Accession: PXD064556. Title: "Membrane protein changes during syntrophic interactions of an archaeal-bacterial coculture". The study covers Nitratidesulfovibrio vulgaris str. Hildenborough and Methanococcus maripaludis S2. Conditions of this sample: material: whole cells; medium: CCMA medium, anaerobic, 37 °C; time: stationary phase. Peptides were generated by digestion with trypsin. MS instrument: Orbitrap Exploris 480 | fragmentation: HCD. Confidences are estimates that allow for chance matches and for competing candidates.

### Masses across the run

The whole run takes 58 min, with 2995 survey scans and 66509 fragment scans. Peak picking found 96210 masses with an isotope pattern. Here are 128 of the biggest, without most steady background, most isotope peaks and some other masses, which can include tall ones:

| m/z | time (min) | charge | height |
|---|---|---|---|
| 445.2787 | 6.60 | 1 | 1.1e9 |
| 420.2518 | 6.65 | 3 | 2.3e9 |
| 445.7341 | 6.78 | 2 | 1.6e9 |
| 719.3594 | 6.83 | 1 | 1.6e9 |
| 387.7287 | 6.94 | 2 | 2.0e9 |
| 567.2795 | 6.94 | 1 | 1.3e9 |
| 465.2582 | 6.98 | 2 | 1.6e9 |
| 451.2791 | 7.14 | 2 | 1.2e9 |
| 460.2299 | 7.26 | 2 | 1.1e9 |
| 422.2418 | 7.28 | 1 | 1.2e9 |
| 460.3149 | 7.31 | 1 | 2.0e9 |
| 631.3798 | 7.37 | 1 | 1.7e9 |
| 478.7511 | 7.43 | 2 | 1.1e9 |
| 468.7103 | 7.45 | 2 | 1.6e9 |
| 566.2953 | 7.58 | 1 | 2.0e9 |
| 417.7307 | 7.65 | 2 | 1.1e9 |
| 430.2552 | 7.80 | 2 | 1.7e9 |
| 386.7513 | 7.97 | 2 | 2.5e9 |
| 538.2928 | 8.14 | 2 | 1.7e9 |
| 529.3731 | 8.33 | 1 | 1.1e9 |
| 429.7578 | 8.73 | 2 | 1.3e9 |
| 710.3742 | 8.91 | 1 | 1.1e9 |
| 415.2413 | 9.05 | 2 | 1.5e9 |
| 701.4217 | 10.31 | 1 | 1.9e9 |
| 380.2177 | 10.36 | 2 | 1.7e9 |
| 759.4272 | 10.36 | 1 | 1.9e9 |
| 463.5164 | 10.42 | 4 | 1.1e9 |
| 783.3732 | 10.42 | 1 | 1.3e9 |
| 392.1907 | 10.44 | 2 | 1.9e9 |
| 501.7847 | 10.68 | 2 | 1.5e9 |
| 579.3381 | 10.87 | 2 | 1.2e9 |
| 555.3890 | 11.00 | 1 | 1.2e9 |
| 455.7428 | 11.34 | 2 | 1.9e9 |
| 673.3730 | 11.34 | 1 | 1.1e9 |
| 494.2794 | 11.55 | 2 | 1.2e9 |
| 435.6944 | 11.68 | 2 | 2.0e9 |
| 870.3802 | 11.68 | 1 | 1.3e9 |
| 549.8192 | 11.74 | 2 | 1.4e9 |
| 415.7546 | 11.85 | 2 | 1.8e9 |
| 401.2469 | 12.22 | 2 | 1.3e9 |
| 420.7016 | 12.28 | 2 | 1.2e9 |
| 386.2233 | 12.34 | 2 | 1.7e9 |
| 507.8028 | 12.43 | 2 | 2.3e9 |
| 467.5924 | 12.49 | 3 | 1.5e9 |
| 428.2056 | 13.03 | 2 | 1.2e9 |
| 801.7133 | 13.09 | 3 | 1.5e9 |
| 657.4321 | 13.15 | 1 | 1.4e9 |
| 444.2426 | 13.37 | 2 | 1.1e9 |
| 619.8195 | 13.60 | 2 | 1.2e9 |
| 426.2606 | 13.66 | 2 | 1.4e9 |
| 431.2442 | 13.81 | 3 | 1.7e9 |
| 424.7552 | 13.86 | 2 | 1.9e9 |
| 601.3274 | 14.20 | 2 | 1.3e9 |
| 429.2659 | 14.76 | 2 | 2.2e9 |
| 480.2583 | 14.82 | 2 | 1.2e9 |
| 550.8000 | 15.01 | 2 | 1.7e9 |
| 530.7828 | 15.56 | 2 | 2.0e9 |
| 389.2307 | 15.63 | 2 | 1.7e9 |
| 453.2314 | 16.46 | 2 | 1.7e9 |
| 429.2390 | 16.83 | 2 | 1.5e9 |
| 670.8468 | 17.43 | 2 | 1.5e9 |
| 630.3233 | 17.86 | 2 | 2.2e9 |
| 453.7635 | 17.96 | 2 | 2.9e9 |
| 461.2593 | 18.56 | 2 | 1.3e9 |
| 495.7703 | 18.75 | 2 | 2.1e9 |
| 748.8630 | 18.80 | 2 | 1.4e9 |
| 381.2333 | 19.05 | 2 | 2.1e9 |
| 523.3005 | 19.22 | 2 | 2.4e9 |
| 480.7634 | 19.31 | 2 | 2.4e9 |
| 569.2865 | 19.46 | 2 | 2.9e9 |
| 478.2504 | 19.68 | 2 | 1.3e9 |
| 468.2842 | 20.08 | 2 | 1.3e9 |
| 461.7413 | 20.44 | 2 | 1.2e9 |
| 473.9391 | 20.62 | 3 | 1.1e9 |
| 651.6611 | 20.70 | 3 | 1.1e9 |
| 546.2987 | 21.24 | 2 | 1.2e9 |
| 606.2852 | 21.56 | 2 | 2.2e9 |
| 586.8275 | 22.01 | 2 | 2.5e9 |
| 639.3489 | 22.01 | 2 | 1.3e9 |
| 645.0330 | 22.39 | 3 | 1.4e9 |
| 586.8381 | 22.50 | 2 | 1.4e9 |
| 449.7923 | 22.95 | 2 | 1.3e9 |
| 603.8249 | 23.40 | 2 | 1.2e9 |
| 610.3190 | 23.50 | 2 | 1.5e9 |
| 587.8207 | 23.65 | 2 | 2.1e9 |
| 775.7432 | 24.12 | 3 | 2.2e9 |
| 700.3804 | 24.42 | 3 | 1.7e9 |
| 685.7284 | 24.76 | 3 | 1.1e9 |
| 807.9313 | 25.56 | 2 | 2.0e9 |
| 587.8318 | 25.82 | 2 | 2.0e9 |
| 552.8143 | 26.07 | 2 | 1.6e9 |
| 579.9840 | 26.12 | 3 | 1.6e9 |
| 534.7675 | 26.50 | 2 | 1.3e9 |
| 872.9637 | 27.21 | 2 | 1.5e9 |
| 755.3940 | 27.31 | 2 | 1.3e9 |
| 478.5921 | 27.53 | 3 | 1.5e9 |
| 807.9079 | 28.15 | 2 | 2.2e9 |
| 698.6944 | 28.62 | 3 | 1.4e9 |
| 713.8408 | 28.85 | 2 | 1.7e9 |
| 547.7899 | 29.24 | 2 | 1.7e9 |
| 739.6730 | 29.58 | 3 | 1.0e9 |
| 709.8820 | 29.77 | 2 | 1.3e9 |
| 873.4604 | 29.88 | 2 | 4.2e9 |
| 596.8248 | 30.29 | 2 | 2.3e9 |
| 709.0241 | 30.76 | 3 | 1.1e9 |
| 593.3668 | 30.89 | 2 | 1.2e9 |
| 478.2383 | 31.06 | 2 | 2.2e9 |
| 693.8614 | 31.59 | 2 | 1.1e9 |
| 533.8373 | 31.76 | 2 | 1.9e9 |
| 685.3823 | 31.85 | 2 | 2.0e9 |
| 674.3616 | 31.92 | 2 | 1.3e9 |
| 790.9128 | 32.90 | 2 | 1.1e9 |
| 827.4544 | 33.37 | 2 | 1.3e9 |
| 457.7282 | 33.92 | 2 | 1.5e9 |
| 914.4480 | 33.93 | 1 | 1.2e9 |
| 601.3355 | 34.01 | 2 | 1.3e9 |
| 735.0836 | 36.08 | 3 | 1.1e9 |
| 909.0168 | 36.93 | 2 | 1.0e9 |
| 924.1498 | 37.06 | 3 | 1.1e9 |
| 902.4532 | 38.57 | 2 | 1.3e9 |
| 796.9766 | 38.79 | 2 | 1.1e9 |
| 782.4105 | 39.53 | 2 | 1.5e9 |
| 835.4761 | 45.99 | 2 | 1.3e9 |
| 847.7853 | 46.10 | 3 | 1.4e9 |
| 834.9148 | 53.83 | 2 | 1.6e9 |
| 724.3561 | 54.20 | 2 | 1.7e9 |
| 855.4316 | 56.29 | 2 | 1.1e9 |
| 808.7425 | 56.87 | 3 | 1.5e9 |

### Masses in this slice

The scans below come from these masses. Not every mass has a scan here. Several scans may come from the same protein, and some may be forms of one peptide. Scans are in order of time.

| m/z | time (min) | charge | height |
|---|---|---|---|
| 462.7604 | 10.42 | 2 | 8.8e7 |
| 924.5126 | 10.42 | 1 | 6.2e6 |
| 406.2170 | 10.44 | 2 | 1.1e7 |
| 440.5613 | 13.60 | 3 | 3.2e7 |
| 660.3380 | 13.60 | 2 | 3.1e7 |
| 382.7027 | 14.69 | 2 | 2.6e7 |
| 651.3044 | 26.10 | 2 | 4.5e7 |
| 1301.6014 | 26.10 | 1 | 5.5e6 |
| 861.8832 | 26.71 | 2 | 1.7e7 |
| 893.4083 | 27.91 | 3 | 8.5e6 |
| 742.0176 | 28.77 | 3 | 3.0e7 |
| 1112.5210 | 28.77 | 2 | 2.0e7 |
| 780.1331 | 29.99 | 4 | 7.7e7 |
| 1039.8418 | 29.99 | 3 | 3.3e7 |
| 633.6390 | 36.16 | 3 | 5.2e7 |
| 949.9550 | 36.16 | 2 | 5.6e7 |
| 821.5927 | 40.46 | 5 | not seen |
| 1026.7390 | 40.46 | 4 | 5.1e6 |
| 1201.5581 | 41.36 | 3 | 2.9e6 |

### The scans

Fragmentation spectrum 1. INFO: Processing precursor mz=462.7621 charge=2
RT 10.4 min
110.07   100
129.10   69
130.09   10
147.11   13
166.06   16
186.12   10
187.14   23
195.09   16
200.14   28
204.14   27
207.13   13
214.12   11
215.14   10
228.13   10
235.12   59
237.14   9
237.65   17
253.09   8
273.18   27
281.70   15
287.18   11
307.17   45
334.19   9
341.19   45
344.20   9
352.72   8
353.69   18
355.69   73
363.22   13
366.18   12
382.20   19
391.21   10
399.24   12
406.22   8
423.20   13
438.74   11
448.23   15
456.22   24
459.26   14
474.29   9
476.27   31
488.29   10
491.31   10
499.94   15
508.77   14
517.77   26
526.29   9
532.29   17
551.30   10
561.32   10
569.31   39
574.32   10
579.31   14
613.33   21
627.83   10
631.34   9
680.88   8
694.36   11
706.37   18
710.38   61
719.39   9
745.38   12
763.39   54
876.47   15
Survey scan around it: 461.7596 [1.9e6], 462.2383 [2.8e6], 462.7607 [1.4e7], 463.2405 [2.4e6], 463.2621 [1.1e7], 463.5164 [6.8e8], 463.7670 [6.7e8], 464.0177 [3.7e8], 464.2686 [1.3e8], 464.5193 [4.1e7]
Leading candidate: ITPHMVAR
Confidence: probable
Peak labels:
  110.07 immonium H
  355.69 y(6)++
  710.38 y(6)
  307.17 y(5)++
  476.27 y(4)
  187.14 a(2)
  613.33 y(5)
  215.14 b(2)
  406.22 y(7)++
Probably mixed in: KKPHVNIGTIGHIDHGK (4+), giving y(1) 147.11, y(2) 204.14, y(3) 341.19, y(4) 456.22, b(4) 491.31, y(5) 569.31, y(6) 706.37, y(7) 763.39, y(8) 876.47

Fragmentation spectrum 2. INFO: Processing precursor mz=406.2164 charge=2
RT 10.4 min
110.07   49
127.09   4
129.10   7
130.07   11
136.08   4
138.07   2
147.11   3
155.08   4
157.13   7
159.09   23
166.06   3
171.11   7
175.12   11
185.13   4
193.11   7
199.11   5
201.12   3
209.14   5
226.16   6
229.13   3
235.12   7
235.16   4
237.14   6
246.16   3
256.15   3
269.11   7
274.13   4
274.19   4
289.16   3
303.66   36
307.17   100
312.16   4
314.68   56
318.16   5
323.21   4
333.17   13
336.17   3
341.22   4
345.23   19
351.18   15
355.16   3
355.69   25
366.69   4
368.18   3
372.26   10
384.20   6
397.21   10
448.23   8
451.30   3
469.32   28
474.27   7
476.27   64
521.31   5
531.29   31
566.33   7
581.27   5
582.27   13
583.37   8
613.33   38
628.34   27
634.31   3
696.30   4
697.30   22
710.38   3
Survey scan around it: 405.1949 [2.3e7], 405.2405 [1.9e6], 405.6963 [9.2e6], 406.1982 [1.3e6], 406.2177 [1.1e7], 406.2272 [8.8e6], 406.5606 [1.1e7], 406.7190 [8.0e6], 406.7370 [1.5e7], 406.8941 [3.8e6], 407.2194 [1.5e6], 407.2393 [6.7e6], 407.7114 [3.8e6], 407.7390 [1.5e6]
Relative to scan 1, the neutral mass is about 113.09 Da lighter. The two peak together, so the shorter may have broken off the longer in the ion source. The peaks in common include that scan's y(4), y(5), y(5)++, y(6) and y(6)++.
Leading candidate: TPHMVAR
Confidence: secure
Peak labels:
  307.17 y(5)++
  476.27 y(4)
  110.07 immonium H
  613.33 y(5)
  355.69 y(6)++
  345.23 y(3)
  175.12 y(1)
  397.21 parent-H2O++
  171.11 a(2)
  269.11 internal HM
  235.12 internal PH
  318.16 b(3)-H2O
  199.11 b(2)
  336.17 b(3)
  246.16 y(2)
  710.38 y(6)
  368.18 internal HMV

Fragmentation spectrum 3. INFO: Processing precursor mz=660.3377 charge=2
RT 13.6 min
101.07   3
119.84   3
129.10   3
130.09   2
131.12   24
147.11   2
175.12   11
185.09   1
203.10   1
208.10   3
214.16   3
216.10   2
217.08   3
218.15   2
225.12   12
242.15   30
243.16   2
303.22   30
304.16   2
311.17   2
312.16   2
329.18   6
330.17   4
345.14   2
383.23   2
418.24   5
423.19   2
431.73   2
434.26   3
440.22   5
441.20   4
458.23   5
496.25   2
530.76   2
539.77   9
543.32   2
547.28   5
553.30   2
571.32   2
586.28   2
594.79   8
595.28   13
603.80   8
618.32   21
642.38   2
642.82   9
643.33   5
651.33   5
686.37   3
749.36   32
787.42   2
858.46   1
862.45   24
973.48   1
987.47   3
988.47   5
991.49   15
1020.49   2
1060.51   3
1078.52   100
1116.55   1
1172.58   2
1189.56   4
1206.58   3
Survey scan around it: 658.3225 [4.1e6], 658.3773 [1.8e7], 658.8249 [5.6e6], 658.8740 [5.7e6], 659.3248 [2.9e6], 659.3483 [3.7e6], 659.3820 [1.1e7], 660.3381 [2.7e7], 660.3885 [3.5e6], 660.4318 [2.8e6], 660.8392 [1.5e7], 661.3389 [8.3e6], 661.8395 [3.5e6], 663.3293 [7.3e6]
Leading candidate: LQSELMAEDKR
Confidence: secure
Peak labels:
  1078.52 y(9)
  749.36 y(6)
  242.15 b(2)
  303.22 y(2)
  862.45 y(7)
  618.32 y(5)
  991.49 y(8)
  595.28 y(10)-NH3++
  225.12 b(2)-NH3
  175.12 y(1)
  539.77 y(9)++
  603.80 y(10)++
  594.79 y(10)-H2O++
  329.18 b(3)
  458.23 b(4)
  547.28 y(4)
  651.33 parent-H2O++
  440.22 b(4)-H2O
  418.24 y(3)
  1189.56 y(10)-NH3
  330.17 internal SEL
  441.20 b(4)-NH3
  1060.51 y(9)-H2O
  214.16 a(2)
  101.07 immonium Q
  217.08 internal SE
  1206.58 y(10)
  431.73 y(7)++
  345.14 internal QSE
  311.17 b(3)-H2O
  216.10 internal QS
  312.16 b(3)-NH3
  530.76 y(9)-H2O++
  496.25 y(8)++
  553.30 b(5)-H2O
  973.48 y(8)-H2O
Probably mixed in: TTEEATPEEIAK (2+), giving y(1) 147.11, b(2) 203.10, y(2) 218.15, y(6) 686.37, y(7) 787.42, y(8) 858.46, y(10) 1116.55

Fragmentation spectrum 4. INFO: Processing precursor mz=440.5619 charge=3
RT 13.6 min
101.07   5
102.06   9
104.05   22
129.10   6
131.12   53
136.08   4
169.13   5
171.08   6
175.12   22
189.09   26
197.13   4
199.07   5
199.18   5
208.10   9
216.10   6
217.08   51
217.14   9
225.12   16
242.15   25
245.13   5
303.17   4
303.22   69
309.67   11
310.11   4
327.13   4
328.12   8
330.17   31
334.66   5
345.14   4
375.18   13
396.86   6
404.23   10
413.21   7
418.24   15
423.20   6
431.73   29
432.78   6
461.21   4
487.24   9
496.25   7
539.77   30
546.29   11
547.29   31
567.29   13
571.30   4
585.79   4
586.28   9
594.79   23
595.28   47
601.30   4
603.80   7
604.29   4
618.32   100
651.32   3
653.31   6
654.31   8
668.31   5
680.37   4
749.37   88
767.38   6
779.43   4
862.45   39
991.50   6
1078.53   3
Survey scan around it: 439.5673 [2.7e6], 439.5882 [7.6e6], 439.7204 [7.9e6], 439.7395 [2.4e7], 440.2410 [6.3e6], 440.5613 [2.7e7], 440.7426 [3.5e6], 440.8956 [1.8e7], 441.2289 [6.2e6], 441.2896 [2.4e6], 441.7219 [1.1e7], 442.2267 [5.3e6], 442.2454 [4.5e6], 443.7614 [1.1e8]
Same neutral mass as scan 3, at another charge and at about the same time. Shared peaks include scan 3's y(6), y(7), y(7)++, y(8), y(8)++, y(9), y(9)++ and y(10)++.
Leading candidate: LQSELMAEDKR
Confidence: secure
Peak labels:
  618.32 y(5)
  749.37 y(6)
  303.22 y(2)
  217.08 internal SE
  595.28 y(10)-NH3++
  862.45 y(7)
  547.29 y(4)
  330.17 internal SEL
  539.77 y(9)++
  431.73 y(7)++
  189.09 internal SE-CO
  242.15 b(2)
  594.79 y(10)-H2O++
  175.12 y(1)
  104.05 immonium M
  225.12 b(2)-NH3
  418.24 y(3)
  375.18 y(6)++
  309.67 y(5)++
  102.06 immonium E
  217.14 internal LM-CO
  487.24 y(8)-H2O++
  496.25 y(8)++
  603.80 y(10)++
  991.50 y(8)
  216.10 internal QS
  245.13 internal LM
  101.07 immonium Q
  199.07 internal SE-H2O
  601.30 y(5)-NH3
  461.21 internal SELM
  327.13 internal QSE-H2O
  345.14 internal QSE
  571.30 b(5)
  1078.53 y(9)

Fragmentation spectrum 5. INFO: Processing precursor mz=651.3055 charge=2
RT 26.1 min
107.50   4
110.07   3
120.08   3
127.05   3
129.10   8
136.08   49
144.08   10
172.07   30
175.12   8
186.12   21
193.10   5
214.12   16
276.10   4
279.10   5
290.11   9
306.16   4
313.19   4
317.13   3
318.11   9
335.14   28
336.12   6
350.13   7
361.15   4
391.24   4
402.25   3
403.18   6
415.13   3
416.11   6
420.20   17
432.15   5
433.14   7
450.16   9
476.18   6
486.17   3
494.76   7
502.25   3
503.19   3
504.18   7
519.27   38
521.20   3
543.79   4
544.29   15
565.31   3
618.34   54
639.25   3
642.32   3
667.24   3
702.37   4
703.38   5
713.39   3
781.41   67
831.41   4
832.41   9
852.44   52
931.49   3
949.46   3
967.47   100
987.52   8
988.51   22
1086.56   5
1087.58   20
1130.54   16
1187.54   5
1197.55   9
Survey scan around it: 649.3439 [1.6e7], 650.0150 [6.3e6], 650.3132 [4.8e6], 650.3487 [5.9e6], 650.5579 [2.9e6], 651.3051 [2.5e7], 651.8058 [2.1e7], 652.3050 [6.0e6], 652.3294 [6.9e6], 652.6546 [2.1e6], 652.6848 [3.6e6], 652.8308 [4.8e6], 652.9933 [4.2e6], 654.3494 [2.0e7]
Leading candidate: NGYDAYVVNMR
Confidence: secure
Peak labels:
  967.47 y(8)
  781.41 y(6)
  618.34 y(5)
  852.44 y(7)
  136.08 immonium Y
  519.27 y(4)
  172.07 b(2)
  335.14 b(3)
  186.12 internal VN-CO
  420.20 y(3)
  1130.54 y(9)
  214.12 internal VN
  144.08 a(2)
  450.16 b(4)
  318.11 b(3)-NH3
  175.12 y(1)
  433.14 b(4)-NH3
  504.18 b(5)-NH3
  350.13 internal YDA
  403.18 y(3)-NH3
  279.10 internal YD
  432.15 b(4)-H2O
  306.16 y(2)
  313.19 internal VVN
  949.46 y(8)-H2O
  502.25 y(4)-NH3
  503.19 b(5)-H2O
  521.20 b(5)
  667.24 b(6)-NH3
  317.13 b(3)-H2O

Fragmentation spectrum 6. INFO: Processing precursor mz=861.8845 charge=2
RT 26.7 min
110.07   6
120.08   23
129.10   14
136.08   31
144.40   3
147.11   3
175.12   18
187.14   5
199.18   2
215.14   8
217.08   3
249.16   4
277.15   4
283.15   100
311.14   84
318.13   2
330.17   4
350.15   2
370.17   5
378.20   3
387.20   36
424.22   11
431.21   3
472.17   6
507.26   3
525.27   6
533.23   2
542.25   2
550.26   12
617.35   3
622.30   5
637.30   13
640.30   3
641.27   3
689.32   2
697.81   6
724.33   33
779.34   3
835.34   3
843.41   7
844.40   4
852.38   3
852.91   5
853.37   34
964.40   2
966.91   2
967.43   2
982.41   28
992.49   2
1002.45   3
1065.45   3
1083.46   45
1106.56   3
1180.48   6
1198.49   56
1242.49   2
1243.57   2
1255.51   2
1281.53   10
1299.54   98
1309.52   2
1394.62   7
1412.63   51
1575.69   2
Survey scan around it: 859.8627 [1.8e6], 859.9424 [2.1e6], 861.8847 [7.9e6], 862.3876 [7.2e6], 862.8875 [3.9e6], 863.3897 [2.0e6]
Leading candidate: FYLTDTEESSYPDR
Confidence: secure
Peak labels:
  283.15 a(2)
  1299.54 y(11)
  311.14 b(2)
  1198.49 y(10)
  1412.63 y(12)
  1083.46 y(9)
  387.20 y(3)
  853.37 y(7)
  724.33 y(6)
  136.08 immonium Y
  982.41 y(8)
  120.08 immonium F
  175.12 y(1)
  637.30 y(5)
  550.26 y(4)
  424.22 b(3)
  1281.53 y(11)-H2O
  215.14 internal LT
  1394.62 y(12)-H2O
  697.81 y(12)-H2O++
  1180.48 y(10)-H2O
  525.27 b(4)
  370.17 y(3)-NH3
  187.14 internal LT-CO
  277.15 internal YL
  249.16 internal YL-CO
  330.17 internal LTD
  641.27 y(11)-H2O++
  779.34 y(13)-H2O++
  507.26 b(4)-H2O
  852.38 b(7)-H2O
  640.30 b(5)
  1065.45 y(9)-H2O
  431.21 internal LTDT
  217.08 internal TD
  378.20 internal YLT
  964.40 y(8)-H2O
  1575.69 y(13)
  318.13 internal TDT
  533.23 y(4)-NH3

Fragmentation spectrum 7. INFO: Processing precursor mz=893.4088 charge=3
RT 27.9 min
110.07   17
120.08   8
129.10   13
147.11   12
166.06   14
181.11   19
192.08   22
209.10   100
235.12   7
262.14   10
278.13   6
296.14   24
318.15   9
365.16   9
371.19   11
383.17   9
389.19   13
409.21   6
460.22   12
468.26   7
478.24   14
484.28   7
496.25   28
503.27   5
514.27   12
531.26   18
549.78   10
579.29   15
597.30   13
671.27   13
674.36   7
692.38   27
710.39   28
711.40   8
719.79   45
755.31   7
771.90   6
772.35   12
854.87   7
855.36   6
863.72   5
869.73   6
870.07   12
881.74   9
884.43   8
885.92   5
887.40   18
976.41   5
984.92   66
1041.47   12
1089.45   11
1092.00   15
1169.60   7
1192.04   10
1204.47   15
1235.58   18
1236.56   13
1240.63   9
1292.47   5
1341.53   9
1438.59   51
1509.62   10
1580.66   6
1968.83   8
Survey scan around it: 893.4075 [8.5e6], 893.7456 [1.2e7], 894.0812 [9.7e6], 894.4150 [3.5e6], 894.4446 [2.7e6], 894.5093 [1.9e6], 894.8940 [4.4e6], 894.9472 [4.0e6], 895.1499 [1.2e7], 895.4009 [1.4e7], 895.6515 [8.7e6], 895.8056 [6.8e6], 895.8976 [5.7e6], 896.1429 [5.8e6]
Leading candidate: AHSSLTLPYGAAAPHDSDDFESFDK
Confidence: secure
Peak labels:
  209.10 b(2)
  984.92 y(18)++
  1438.59 y(12)
  719.79 y(12)++
  710.39 b(7)
  692.38 b(7)-H2O
  296.14 b(3)
  181.11 a(2)
  887.40 parent-H2O+++
  531.26 internal PYGAAA
  110.07 immonium H
  1092.00 b(21)++
  1204.47 y(10)
  579.29 b(6)-H2O
  478.24 b(5)-H2O
  597.30 b(6)
  129.10 y(1)-H2O
  671.27 y(11)++
  147.11 y(1)
  460.22 internal PYGAA
  772.35 y(6)
  870.07 y(24)+++ isotope
  1041.47 y(19)++
  514.27 b(10)++
  1089.45 y(9)
  1509.62 y(13)
  549.78 b(11)++
  1192.04 y(22)++
  262.14 y(2)
  365.16 b(4)-H2O
  383.17 b(4)
  1341.53 y(11)
  1240.63 b(13)
  318.15 internal PYG
  1968.83 y(18)
  120.08 immonium F
  1169.60 b(12)
  755.31 y(13)++
  854.87 y(16)++
  235.12 internal PH
  278.13 b(3)-H2O
  1580.66 y(14)
  409.21 y(3)
  869.73 y(24)+++
  976.41 y(18)-NH3++

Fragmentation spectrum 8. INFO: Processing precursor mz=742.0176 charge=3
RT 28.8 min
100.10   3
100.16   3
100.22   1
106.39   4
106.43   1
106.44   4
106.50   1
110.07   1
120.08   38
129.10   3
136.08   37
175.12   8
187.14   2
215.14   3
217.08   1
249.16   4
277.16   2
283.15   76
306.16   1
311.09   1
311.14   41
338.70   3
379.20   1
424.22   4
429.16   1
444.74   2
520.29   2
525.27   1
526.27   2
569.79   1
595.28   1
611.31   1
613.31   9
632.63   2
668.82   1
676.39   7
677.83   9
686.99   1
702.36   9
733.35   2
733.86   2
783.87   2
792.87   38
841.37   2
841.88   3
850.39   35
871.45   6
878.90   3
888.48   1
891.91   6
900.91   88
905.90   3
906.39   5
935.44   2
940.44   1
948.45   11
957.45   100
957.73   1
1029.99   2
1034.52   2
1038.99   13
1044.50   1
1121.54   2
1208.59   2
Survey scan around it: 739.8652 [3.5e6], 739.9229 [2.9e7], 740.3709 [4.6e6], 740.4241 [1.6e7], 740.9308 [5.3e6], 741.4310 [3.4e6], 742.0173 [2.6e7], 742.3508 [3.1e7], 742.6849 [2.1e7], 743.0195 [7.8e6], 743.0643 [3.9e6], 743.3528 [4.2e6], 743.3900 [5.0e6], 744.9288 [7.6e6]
Against scan 6, this peptide measures about 501.28 Da heavier. Shared peaks include that scan's b(2), b(3), b(4) and y(1). Shifted by that mass: that scan's y(3) to 888.48 (y(7) here).
Leading candidate: FYLTDTEESSYPDRTLMR
Confidence: secure
Peak labels:
  957.45 y(16)++
  900.91 y(15)++
  283.15 a(2)
  311.14 b(2)
  792.87 y(13)++
  120.08 immonium F
  136.08 immonium Y
  850.39 y(14)++
  1038.99 y(17)++
  948.45 y(16)-H2O++
  677.83 y(11)++
  613.31 y(10)++
  175.12 y(1)
  676.39 y(5)
  891.91 y(15)-H2O++
  871.45 y(7)-NH3
  424.22 b(3)
  249.16 internal YL-CO
  841.88 y(14)-H2O++ isotope
  215.14 internal LT
  338.70 y(5)++
  187.14 internal LT-CO
  444.74 y(7)++
  1121.54 y(9)-NH3
  520.29 y(4)
  841.37 y(14)-H2O++
  277.16 internal YL
  1029.99 y(17)-H2O++
  526.27 y(8)++
  1034.52 y(8)-NH3
  783.87 y(13)-H2O++
  217.08 internal TD
  569.79 y(9)++
  525.27 b(4)
  888.48 y(7)
  668.82 y(11)-H2O++
  306.16 y(2)

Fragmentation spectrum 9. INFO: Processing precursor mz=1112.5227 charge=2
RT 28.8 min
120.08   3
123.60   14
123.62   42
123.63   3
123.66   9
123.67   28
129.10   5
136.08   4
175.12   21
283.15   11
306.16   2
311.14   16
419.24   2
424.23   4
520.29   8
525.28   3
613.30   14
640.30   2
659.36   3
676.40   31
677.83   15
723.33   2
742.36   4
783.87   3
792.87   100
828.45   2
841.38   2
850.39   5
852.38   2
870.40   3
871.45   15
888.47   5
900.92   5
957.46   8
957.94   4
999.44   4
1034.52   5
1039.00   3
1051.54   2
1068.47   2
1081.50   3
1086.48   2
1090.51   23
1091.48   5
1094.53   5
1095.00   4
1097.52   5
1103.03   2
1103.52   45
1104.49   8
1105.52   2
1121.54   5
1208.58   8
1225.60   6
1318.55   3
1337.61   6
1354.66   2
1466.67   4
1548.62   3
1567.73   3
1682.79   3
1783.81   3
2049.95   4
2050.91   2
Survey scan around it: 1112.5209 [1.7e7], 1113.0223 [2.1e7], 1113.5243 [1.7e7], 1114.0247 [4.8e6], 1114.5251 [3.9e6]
The same neutral mass as scan 8, at another charge and at about the same time. Shared peaks include scan 8's y(7), y(10)++, y(11)++, y(13)++, y(14)++, y(15)++, y(16)++ and y(17)++.
Leading candidate: FYLTDTEESSYPDRTLMR
Confidence: secure
Peak labels:
  792.87 y(13)++
  1103.52 parent-H2O++
  676.40 y(5)
  175.12 y(1)
  311.14 b(2)
  677.83 y(11)++
  871.45 y(7)-NH3
  613.30 y(10)++
  283.15 a(2)
  957.46 y(16)++
  520.29 y(4)
  1208.58 y(10)-NH3
  1225.60 y(10)
  1337.61 y(11)-NH3
  850.39 y(14)++
  900.92 y(15)++
  888.47 y(7)
  1034.52 y(8)-NH3
  1121.54 y(9)-NH3
  1466.67 y(12)-NH3
  2049.95 b(17)
  424.23 b(3)
  742.36 y(12)++
  136.08 immonium Y
  999.44 b(8)
  870.40 b(7)
  1783.81 y(15)-NH3
  1039.00 y(17)++
  120.08 immonium F
  783.87 y(13)-H2O++
  659.36 y(5)-NH3
  1567.73 y(13)-NH3
  1548.62 b(13)
  525.28 b(4)
  1318.55 b(11)-H2O
  852.38 b(7)-H2O
  1086.48 b(9)
  1051.54 y(8)
  419.24 y(3)
  1068.47 b(9)-H2O
  1354.66 y(11)
  841.38 y(14)-H2O++
  306.16 y(2)
  723.33 b(6)-H2O
  640.30 b(5)

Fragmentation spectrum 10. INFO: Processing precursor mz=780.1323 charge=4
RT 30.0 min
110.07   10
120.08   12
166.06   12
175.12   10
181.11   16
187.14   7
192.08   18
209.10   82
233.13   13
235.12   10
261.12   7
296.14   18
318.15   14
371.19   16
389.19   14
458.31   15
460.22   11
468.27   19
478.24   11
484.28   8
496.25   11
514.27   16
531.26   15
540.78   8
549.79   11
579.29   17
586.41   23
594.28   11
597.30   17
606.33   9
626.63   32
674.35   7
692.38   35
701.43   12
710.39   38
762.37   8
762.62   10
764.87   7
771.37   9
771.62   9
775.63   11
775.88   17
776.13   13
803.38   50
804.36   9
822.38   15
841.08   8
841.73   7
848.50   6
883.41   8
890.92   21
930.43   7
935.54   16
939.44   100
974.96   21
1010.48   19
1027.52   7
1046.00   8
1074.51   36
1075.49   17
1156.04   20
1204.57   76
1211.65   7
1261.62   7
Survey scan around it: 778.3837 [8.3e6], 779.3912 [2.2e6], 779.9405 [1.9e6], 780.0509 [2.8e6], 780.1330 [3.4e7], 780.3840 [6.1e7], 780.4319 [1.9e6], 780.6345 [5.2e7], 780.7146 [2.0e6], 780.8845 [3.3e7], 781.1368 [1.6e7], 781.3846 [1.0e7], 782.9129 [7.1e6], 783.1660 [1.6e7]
Relative to scan 7, this peptide measures about 439.30 Da heavier. The peaks in common include scan 7's b(2), b(3), b(6), b(7), b(10)++ and b(11)++. Moved by the same mass, divided by the ion's charge: that scan's y(1) to 586.41 (y(5) here), y(2) to 701.43 (y(6) here), y(3) to 848.50 (y(7) here), y(6) to 1211.65 (y(10) here), y(11)++ to 890.92 (y(15)++ here).
Leading candidate: AHSSLTLPYGAAAPHDSDDFESFDKGIIR
Confidence: secure
Peak labels:
  939.44 y(16)++
  209.10 b(2)
  1204.57 y(22)++
  803.38 y(22)+++
  710.39 b(7)
  1074.51 y(20)++
  692.38 b(7)-H2O
  626.63 y(16)+++
  586.41 y(5)
  890.92 y(15)++
  974.96 y(17)++
  1156.04 y(21)++
  1010.48 y(18)++
  468.27 y(8)++
  296.14 b(3)
  579.29 b(6)-H2O
  597.30 b(6)
  775.88 parent-NH3++++
  181.11 a(2)
  935.54 y(8)
  514.27 b(10)++
  458.31 y(4)
  822.38 y(14)++
  531.26 internal PYGAAA
  318.15 internal PYG
  233.13 internal PY-CO
  776.13 parent-NH3++++ isotope
  701.43 y(6)
  120.08 immonium F
  549.79 b(11)++
  594.28 y(15)+++
  478.24 b(5)-H2O
  496.25 b(5)
  460.22 internal PYGAA
  775.63 parent-H2O++++
  110.07 immonium H
  235.12 internal PH
  762.62 y(28)++++ isotope
  175.12 y(1)
  606.33 y(10)++
  841.08 y(23)+++
  1046.00 y(19)++
  762.37 y(28)++++
  540.78 b(11)-H2O++
  930.43 y(16)-H2O++
  1027.52 b(10)
  764.87 y(13)++
  1211.65 y(10)
  261.12 internal PY
  848.50 y(7)

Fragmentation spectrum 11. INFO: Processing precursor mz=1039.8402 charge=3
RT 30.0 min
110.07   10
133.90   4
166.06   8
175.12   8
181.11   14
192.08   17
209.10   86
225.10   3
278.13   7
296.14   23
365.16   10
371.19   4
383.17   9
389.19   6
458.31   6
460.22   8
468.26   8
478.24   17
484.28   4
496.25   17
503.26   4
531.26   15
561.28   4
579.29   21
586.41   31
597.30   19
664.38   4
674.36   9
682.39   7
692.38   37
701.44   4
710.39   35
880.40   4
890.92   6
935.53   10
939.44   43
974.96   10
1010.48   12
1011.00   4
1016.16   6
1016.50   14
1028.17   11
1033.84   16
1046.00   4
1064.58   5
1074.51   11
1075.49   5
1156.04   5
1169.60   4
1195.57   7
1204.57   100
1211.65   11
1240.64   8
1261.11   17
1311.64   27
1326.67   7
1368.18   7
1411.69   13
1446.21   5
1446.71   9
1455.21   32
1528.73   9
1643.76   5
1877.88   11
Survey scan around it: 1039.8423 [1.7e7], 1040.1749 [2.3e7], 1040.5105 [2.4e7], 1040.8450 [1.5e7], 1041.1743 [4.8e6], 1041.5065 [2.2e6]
The same neutral mass as scan 10, at another charge and at about the same time. Shared peaks include that scan's y(15)++, y(16)++, y(17)++, y(18)++, y(19)++, y(20)++, y(21)++ and y(22)++.
Leading candidate: AHSSLTLPYGAAAPHDSDDFESFDKGIIR
Confidence: secure
Peak labels:
  1204.57 y(22)++
  209.10 b(2)
  939.44 y(16)++
  692.38 b(7)-H2O
  710.39 b(7)
  1455.21 y(27)++
  586.41 y(5)
  1311.64 y(24)++
  296.14 b(3)
  579.29 b(6)-H2O
  597.30 b(6)
  496.25 b(5)
  1261.11 y(23)++
  478.24 b(5)-H2O
  1033.84 parent-H2O+++
  531.26 internal PYGAAA
  181.11 a(2)
  1016.50 y(28)+++ isotope
  1411.69 y(26)++
  1010.48 y(18)++
  1877.88 y(16)
  1074.51 y(20)++
  1211.65 y(10)
  110.07 immonium H
  974.96 y(17)++
  935.53 y(8)
  365.16 b(4)-H2O
  383.17 b(4)
  1446.71 y(27)-NH3++
  1528.73 y(13)
  468.26 a(5)
  460.22 internal PYGAA
  1240.64 b(13)
  175.12 y(1)
  1195.57 y(22)-H2O++
  278.13 b(3)-H2O
  1326.67 y(11)
  1368.18 y(25)++
  682.39 a(7)
  389.19 internal PYGA
  890.92 y(15)++
  458.31 y(4)
  1016.16 y(28)+++
  1156.04 y(21)++
  1064.58 y(9)
  1643.76 y(14)
  1446.21 y(27)-H2O++
  1046.00 y(19)++
  1169.60 b(12)
  701.44 y(6)
  225.10 internal HS

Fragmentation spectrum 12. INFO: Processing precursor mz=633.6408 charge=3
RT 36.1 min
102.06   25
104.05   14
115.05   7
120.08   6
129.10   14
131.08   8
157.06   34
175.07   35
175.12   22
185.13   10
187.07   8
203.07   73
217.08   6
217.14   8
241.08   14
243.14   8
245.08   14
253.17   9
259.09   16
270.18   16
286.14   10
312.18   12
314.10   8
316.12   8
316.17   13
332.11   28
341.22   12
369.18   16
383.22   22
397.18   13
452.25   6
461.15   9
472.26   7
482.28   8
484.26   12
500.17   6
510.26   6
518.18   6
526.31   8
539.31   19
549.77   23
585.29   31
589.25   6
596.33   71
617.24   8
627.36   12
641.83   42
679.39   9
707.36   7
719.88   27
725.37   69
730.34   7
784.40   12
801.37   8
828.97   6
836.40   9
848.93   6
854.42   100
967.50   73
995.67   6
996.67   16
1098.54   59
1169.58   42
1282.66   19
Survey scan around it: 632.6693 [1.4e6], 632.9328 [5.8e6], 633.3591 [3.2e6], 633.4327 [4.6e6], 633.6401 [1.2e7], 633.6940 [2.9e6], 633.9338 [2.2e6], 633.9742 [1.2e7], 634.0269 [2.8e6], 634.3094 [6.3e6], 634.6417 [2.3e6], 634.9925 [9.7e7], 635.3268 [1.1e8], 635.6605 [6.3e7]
Leading candidate: SDEEGVLAMLEEGGVAHR
Confidence: secure
Peak labels:
  854.42 y(8)
  203.07 b(2)
  967.50 y(9)
  596.33 y(6)
  725.37 y(7)
  1098.54 y(10)
  641.83 y(12)++
  1169.58 y(11)
  175.07 a(2)
  585.29 y(11)++
  332.11 b(3)
  719.88 y(14)++
  102.06 immonium E
  549.77 y(10)++
  175.12 y(1)
  383.22 y(3)
  539.31 y(5)
  1282.66 y(12)
  270.18 internal GVL
  259.09 internal EE
  245.08 internal DE
  241.08 internal EE-H2O
  104.05 immonium M
  316.17 internal LAM
  341.22 internal GVLA
  784.40 y(15)++
  312.18 y(2)
  484.26 y(9)++
  185.13 internal LA
  286.14 internal EGV
  461.15 b(4)
  836.40 y(8)-H2O
  243.14 internal LE
  482.28 y(4)
  801.37 b(8)
  617.24 b(6)
  314.10 b(3)-H2O
  316.12 internal EEG
  187.07 internal EG
  115.05 internal GG
  707.36 y(7)-H2O
  730.34 b(7)
  500.17 b(5)-H2O
  518.18 b(5)
  848.93 y(16)++
  217.08 internal DE-CO
  589.25 a(6)

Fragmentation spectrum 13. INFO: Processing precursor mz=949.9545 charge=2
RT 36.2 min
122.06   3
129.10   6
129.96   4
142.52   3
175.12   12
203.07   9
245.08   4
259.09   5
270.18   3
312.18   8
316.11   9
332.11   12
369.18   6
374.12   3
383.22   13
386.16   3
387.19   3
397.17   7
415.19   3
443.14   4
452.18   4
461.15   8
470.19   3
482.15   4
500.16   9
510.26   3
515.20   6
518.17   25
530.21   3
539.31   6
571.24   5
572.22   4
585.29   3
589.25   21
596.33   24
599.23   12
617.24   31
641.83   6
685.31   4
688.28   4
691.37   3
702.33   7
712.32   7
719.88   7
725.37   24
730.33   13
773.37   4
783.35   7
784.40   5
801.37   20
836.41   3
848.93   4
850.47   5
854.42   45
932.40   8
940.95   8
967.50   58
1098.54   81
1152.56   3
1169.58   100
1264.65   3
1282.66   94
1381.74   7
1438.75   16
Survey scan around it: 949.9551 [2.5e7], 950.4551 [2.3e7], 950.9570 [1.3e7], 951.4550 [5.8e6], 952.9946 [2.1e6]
The same neutral mass as scan 12, at another charge and at about the same time. Recurring here: that scan's y(10), y(11), y(11)++, y(12), y(12)++, y(14)++, y(15)++ and y(16)++.
Leading candidate: SDEEGVLAMLEEGGVAHR
Confidence: secure
Peak labels:
  1169.58 y(11)
  1282.66 y(12)
  1098.54 y(10)
  967.50 y(9)
  854.42 y(8)
  617.24 b(6)
  518.17 b(5)
  725.37 y(7)
  596.33 y(6)
  589.25 a(6)
  801.37 b(8)
  1438.75 y(14)
  730.33 b(7)
  383.22 y(3)
  599.23 b(6)-H2O
  332.11 b(3)
  175.12 y(1)
  500.16 b(5)-H2O
  203.07 b(2)
  316.11 internal EEG
  312.18 y(2)
  461.15 b(4)
  932.40 b(9)
  940.95 parent-H2O++
  783.35 b(8)-H2O
  1381.74 y(13)
  719.88 y(14)++
  712.32 b(7)-H2O
  641.83 y(12)++
  539.31 y(5)
  259.09 internal EE
  784.40 y(15)++
  443.14 b(4)-H2O
  773.37 a(8)
  848.93 y(16)++
  245.08 internal DE
  270.18 internal GVL
  585.29 y(11)++
  374.12 internal DEE
  1152.56 y(11)-NH3
  836.41 y(8)-H2O
  691.37 y(13)++
  1264.65 y(12)-H2O

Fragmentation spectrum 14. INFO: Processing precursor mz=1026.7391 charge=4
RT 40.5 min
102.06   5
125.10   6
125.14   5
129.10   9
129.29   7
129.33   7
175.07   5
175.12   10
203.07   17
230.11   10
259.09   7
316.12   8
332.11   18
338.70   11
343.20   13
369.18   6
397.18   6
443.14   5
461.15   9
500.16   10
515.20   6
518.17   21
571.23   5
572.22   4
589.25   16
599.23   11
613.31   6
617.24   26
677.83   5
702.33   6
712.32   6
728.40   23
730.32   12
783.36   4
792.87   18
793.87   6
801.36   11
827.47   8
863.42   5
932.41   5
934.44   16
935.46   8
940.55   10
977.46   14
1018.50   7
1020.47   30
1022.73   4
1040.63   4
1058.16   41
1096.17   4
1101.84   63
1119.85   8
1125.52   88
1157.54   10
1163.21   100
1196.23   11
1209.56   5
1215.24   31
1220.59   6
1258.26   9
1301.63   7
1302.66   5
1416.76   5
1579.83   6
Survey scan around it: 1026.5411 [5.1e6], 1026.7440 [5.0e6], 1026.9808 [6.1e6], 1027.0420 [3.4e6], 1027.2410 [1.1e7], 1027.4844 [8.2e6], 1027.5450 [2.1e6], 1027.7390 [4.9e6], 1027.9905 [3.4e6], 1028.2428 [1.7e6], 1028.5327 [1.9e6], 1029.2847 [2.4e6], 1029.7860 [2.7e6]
Compared with scan 8, the neutral mass is about 1879.90 Da heavier. Recurring here: scan 8's y(1), y(5)++, y(10)++, y(11)++ and y(13)++.
Leading candidate: SDEEGVLAMLEEGGVAHRFYLTDTEESSYPDRTLMR
Confidence: probable
Peak labels:
  1163.21 y(30)+++
  1125.52 y(29)+++
  1101.84 y(28)+++
  1058.16 y(27)+++
  1215.24 y(32)+++
  1020.47 y(26)+++
  617.24 b(6)
  518.17 b(5)
  332.11 b(3)
  792.87 y(13)++
  203.07 b(2)
  589.25 a(6)
  934.44 y(24)+++
  977.46 y(25)+++
  730.32 b(7)
  599.23 b(6)-H2O
  338.70 y(5)++
  1196.23 y(31)+++
  801.36 b(8)
  175.12 y(1)
  500.16 b(5)-H2O
  461.15 b(4)
  1258.26 y(33)+++
  316.12 internal EEG
  259.09 internal EE
  613.31 y(10)++
  712.32 b(7)-H2O
  702.33 a(7)
  175.07 a(2)
  932.41 b(9)
  863.42 y(21)+++
  677.83 y(11)++
  102.06 immonium E
  443.14 b(4)-H2O
  783.36 b(8)-H2O

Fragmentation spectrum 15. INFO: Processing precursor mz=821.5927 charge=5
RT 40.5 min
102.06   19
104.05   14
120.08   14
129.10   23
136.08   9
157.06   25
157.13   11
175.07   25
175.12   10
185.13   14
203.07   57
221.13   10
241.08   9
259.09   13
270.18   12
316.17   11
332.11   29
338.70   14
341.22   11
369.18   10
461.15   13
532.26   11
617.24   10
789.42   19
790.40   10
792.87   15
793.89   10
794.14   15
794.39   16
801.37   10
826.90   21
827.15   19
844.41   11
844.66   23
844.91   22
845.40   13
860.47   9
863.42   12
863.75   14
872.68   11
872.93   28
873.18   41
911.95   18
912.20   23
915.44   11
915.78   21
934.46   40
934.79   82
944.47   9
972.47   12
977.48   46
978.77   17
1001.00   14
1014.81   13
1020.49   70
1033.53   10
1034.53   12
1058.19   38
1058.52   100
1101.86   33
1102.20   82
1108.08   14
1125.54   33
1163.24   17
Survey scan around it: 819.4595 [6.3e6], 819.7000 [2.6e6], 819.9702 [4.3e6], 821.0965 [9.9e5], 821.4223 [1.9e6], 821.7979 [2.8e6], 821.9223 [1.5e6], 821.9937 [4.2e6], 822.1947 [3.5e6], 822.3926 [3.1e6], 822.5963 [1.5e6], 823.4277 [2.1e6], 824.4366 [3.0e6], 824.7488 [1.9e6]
Same neutral mass as scan 14, in a different charge state and at about the same time. Recurring here: that scan's y(21)+++, y(24)+++, y(25)+++, y(26)+++, y(27)+++, y(28)+++, y(29)+++ and y(30)+++.
Leading candidate: SDEEGVLAMLEEGGVAHRFYLTDTEESSYPDRTLMR
Confidence: probable
Peak labels:
  1058.52 y(27)+++ isotope
  934.79 y(24)+++ isotope
  1102.20 y(28)+++ isotope
  1020.49 y(26)+++
  203.07 b(2)
  977.48 y(25)+++
  934.46 y(24)+++
  1058.19 y(27)+++
  1101.86 y(28)+++
  1125.54 y(29)+++
  332.11 b(3)
  175.07 a(2)
  915.78 y(23)+++ isotope
  102.06 immonium E
  1163.24 y(30)+++
  792.87 y(13)++
  104.05 immonium M
  338.70 y(5)++
  120.08 immonium F
  461.15 b(4)
  270.18 internal GVL
  1034.53 y(8)-NH3
  863.42 y(21)+++
  532.26 internal YPDR
  316.17 internal LAM
  341.22 internal GVLA
  915.44 y(23)+++
  1033.53 y(8)-H2O
  175.12 y(1)
  801.37 b(8)
  617.24 b(6)
  136.08 immonium Y

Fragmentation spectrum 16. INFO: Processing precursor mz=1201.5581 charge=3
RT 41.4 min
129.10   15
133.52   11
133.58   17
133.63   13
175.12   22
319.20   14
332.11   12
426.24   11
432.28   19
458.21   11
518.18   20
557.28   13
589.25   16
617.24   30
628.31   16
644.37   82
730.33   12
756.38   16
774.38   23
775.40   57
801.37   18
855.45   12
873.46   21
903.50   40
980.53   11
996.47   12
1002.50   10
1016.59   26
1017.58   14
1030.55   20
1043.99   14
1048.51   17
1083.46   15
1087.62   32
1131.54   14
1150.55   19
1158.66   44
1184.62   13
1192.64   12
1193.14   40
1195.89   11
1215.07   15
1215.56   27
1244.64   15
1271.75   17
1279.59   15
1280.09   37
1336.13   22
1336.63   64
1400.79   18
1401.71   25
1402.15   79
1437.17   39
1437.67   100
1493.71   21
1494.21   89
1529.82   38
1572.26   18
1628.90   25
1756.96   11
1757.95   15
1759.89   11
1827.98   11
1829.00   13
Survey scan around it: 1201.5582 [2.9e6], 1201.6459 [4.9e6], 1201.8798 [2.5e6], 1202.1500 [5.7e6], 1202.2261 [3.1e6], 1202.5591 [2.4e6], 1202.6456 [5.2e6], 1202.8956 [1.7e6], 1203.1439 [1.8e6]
Against scan 15, this peptide measures about 501.27 Da lighter. Recurring here: scan 15's b(3), b(6), b(8) and y(1).
Leading candidate: SDEEGVLAMLEEGGVAHRFYLTDTEESSYPDR
Confidence: probable
Peak labels:
  1437.67 y(25)++ isotope
  1336.63 y(23)++ isotope
  1437.17 y(25)++
  1280.09 y(22)++ isotope
  617.24 b(6)
  1215.56 y(21)++ isotope
  175.12 y(1)
  1336.13 y(23)++
  1493.71 y(26)++
  518.18 b(5)
  1150.55 y(20)++
  801.37 b(8)
  589.25 a(6)
  1279.59 y(22)++
  1083.46 y(9)
  1215.07 y(21)++
  1043.99 y(17)++
  332.11 b(3)
  730.33 b(7)
  1195.89 parent-NH3+++
Probably mixed in: VGSVTMAQVEEIAALKMPDLTAK (2+), giving y(4) 432.28, y(6) 644.37, b(8) 774.38, y(7) 775.40, b(9) 873.46, y(8) 903.50, b(10) 1002.50, y(9) 1016.59, b(11) 1131.54, y(12) 1271.75, y(13) 1400.79, y(16) 1756.96

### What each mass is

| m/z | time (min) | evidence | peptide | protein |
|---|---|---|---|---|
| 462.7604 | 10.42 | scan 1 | ITPHMVAR | HD domain protein (Q727F2) |
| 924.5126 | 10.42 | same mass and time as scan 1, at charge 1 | ITPHMVAR | HD domain protein (Q727F2) |
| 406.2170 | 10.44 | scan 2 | TPHMVAR | HD domain protein (Q727F2) |
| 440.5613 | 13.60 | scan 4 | LQSELMAEDKR | HD domain protein (Q727F2) |
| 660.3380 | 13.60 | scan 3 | LQSELMAEDKR | HD domain protein (Q727F2) |
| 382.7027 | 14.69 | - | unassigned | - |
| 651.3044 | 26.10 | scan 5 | NGYDAYVVNMR | HD domain protein (Q727F2) |
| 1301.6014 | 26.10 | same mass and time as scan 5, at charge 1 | NGYDAYVVNMR | HD domain protein (Q727F2) |
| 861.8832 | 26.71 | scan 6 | FYLTDTEESSYPDR | HD domain protein (Q727F2) |
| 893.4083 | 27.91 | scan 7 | AHSSLTLPYGAAAPHDSDDFESFDK | HD domain protein (Q727F2) |
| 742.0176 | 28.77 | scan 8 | FYLTDTEESSYPDRTLMR | HD domain protein (Q727F2) |
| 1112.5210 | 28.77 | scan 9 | FYLTDTEESSYPDRTLMR | HD domain protein (Q727F2) |
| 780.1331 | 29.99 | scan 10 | AHSSLTLPYGAAAPHDSDDFESFDKGIIR | HD domain protein (Q727F2) |
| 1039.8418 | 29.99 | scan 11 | AHSSLTLPYGAAAPHDSDDFESFDKGIIR | HD domain protein (Q727F2) |
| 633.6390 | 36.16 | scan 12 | SDEEGVLAMLEEGGVAHR | HD domain protein (Q727F2) |
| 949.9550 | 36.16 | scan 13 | SDEEGVLAMLEEGGVAHR | HD domain protein (Q727F2) |
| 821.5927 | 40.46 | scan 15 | SDEEGVLAMLEEGGVAHRFYLTDTEESSYPDRTLMR | HD domain protein (Q727F2) |
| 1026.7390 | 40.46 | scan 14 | SDEEGVLAMLEEGGVAHRFYLTDTEESSYPDRTLMR | HD domain protein (Q727F2) |
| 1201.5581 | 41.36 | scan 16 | SDEEGVLAMLEEGGVAHRFYLTDTEESSYPDR | HD domain protein (Q727F2) |

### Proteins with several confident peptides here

- Scans 1, 2, 3, 4, 5, 6, 7, 8, 9, 10, 11, 12, 13, 14, 15 and 16: 11 peptides of HD domain protein (DVU_2903, Q727F2, Nitratidesulfovibrio vulgaris). These scans cover residues 18-39, 63-106 and 113-141 of its 442 residues.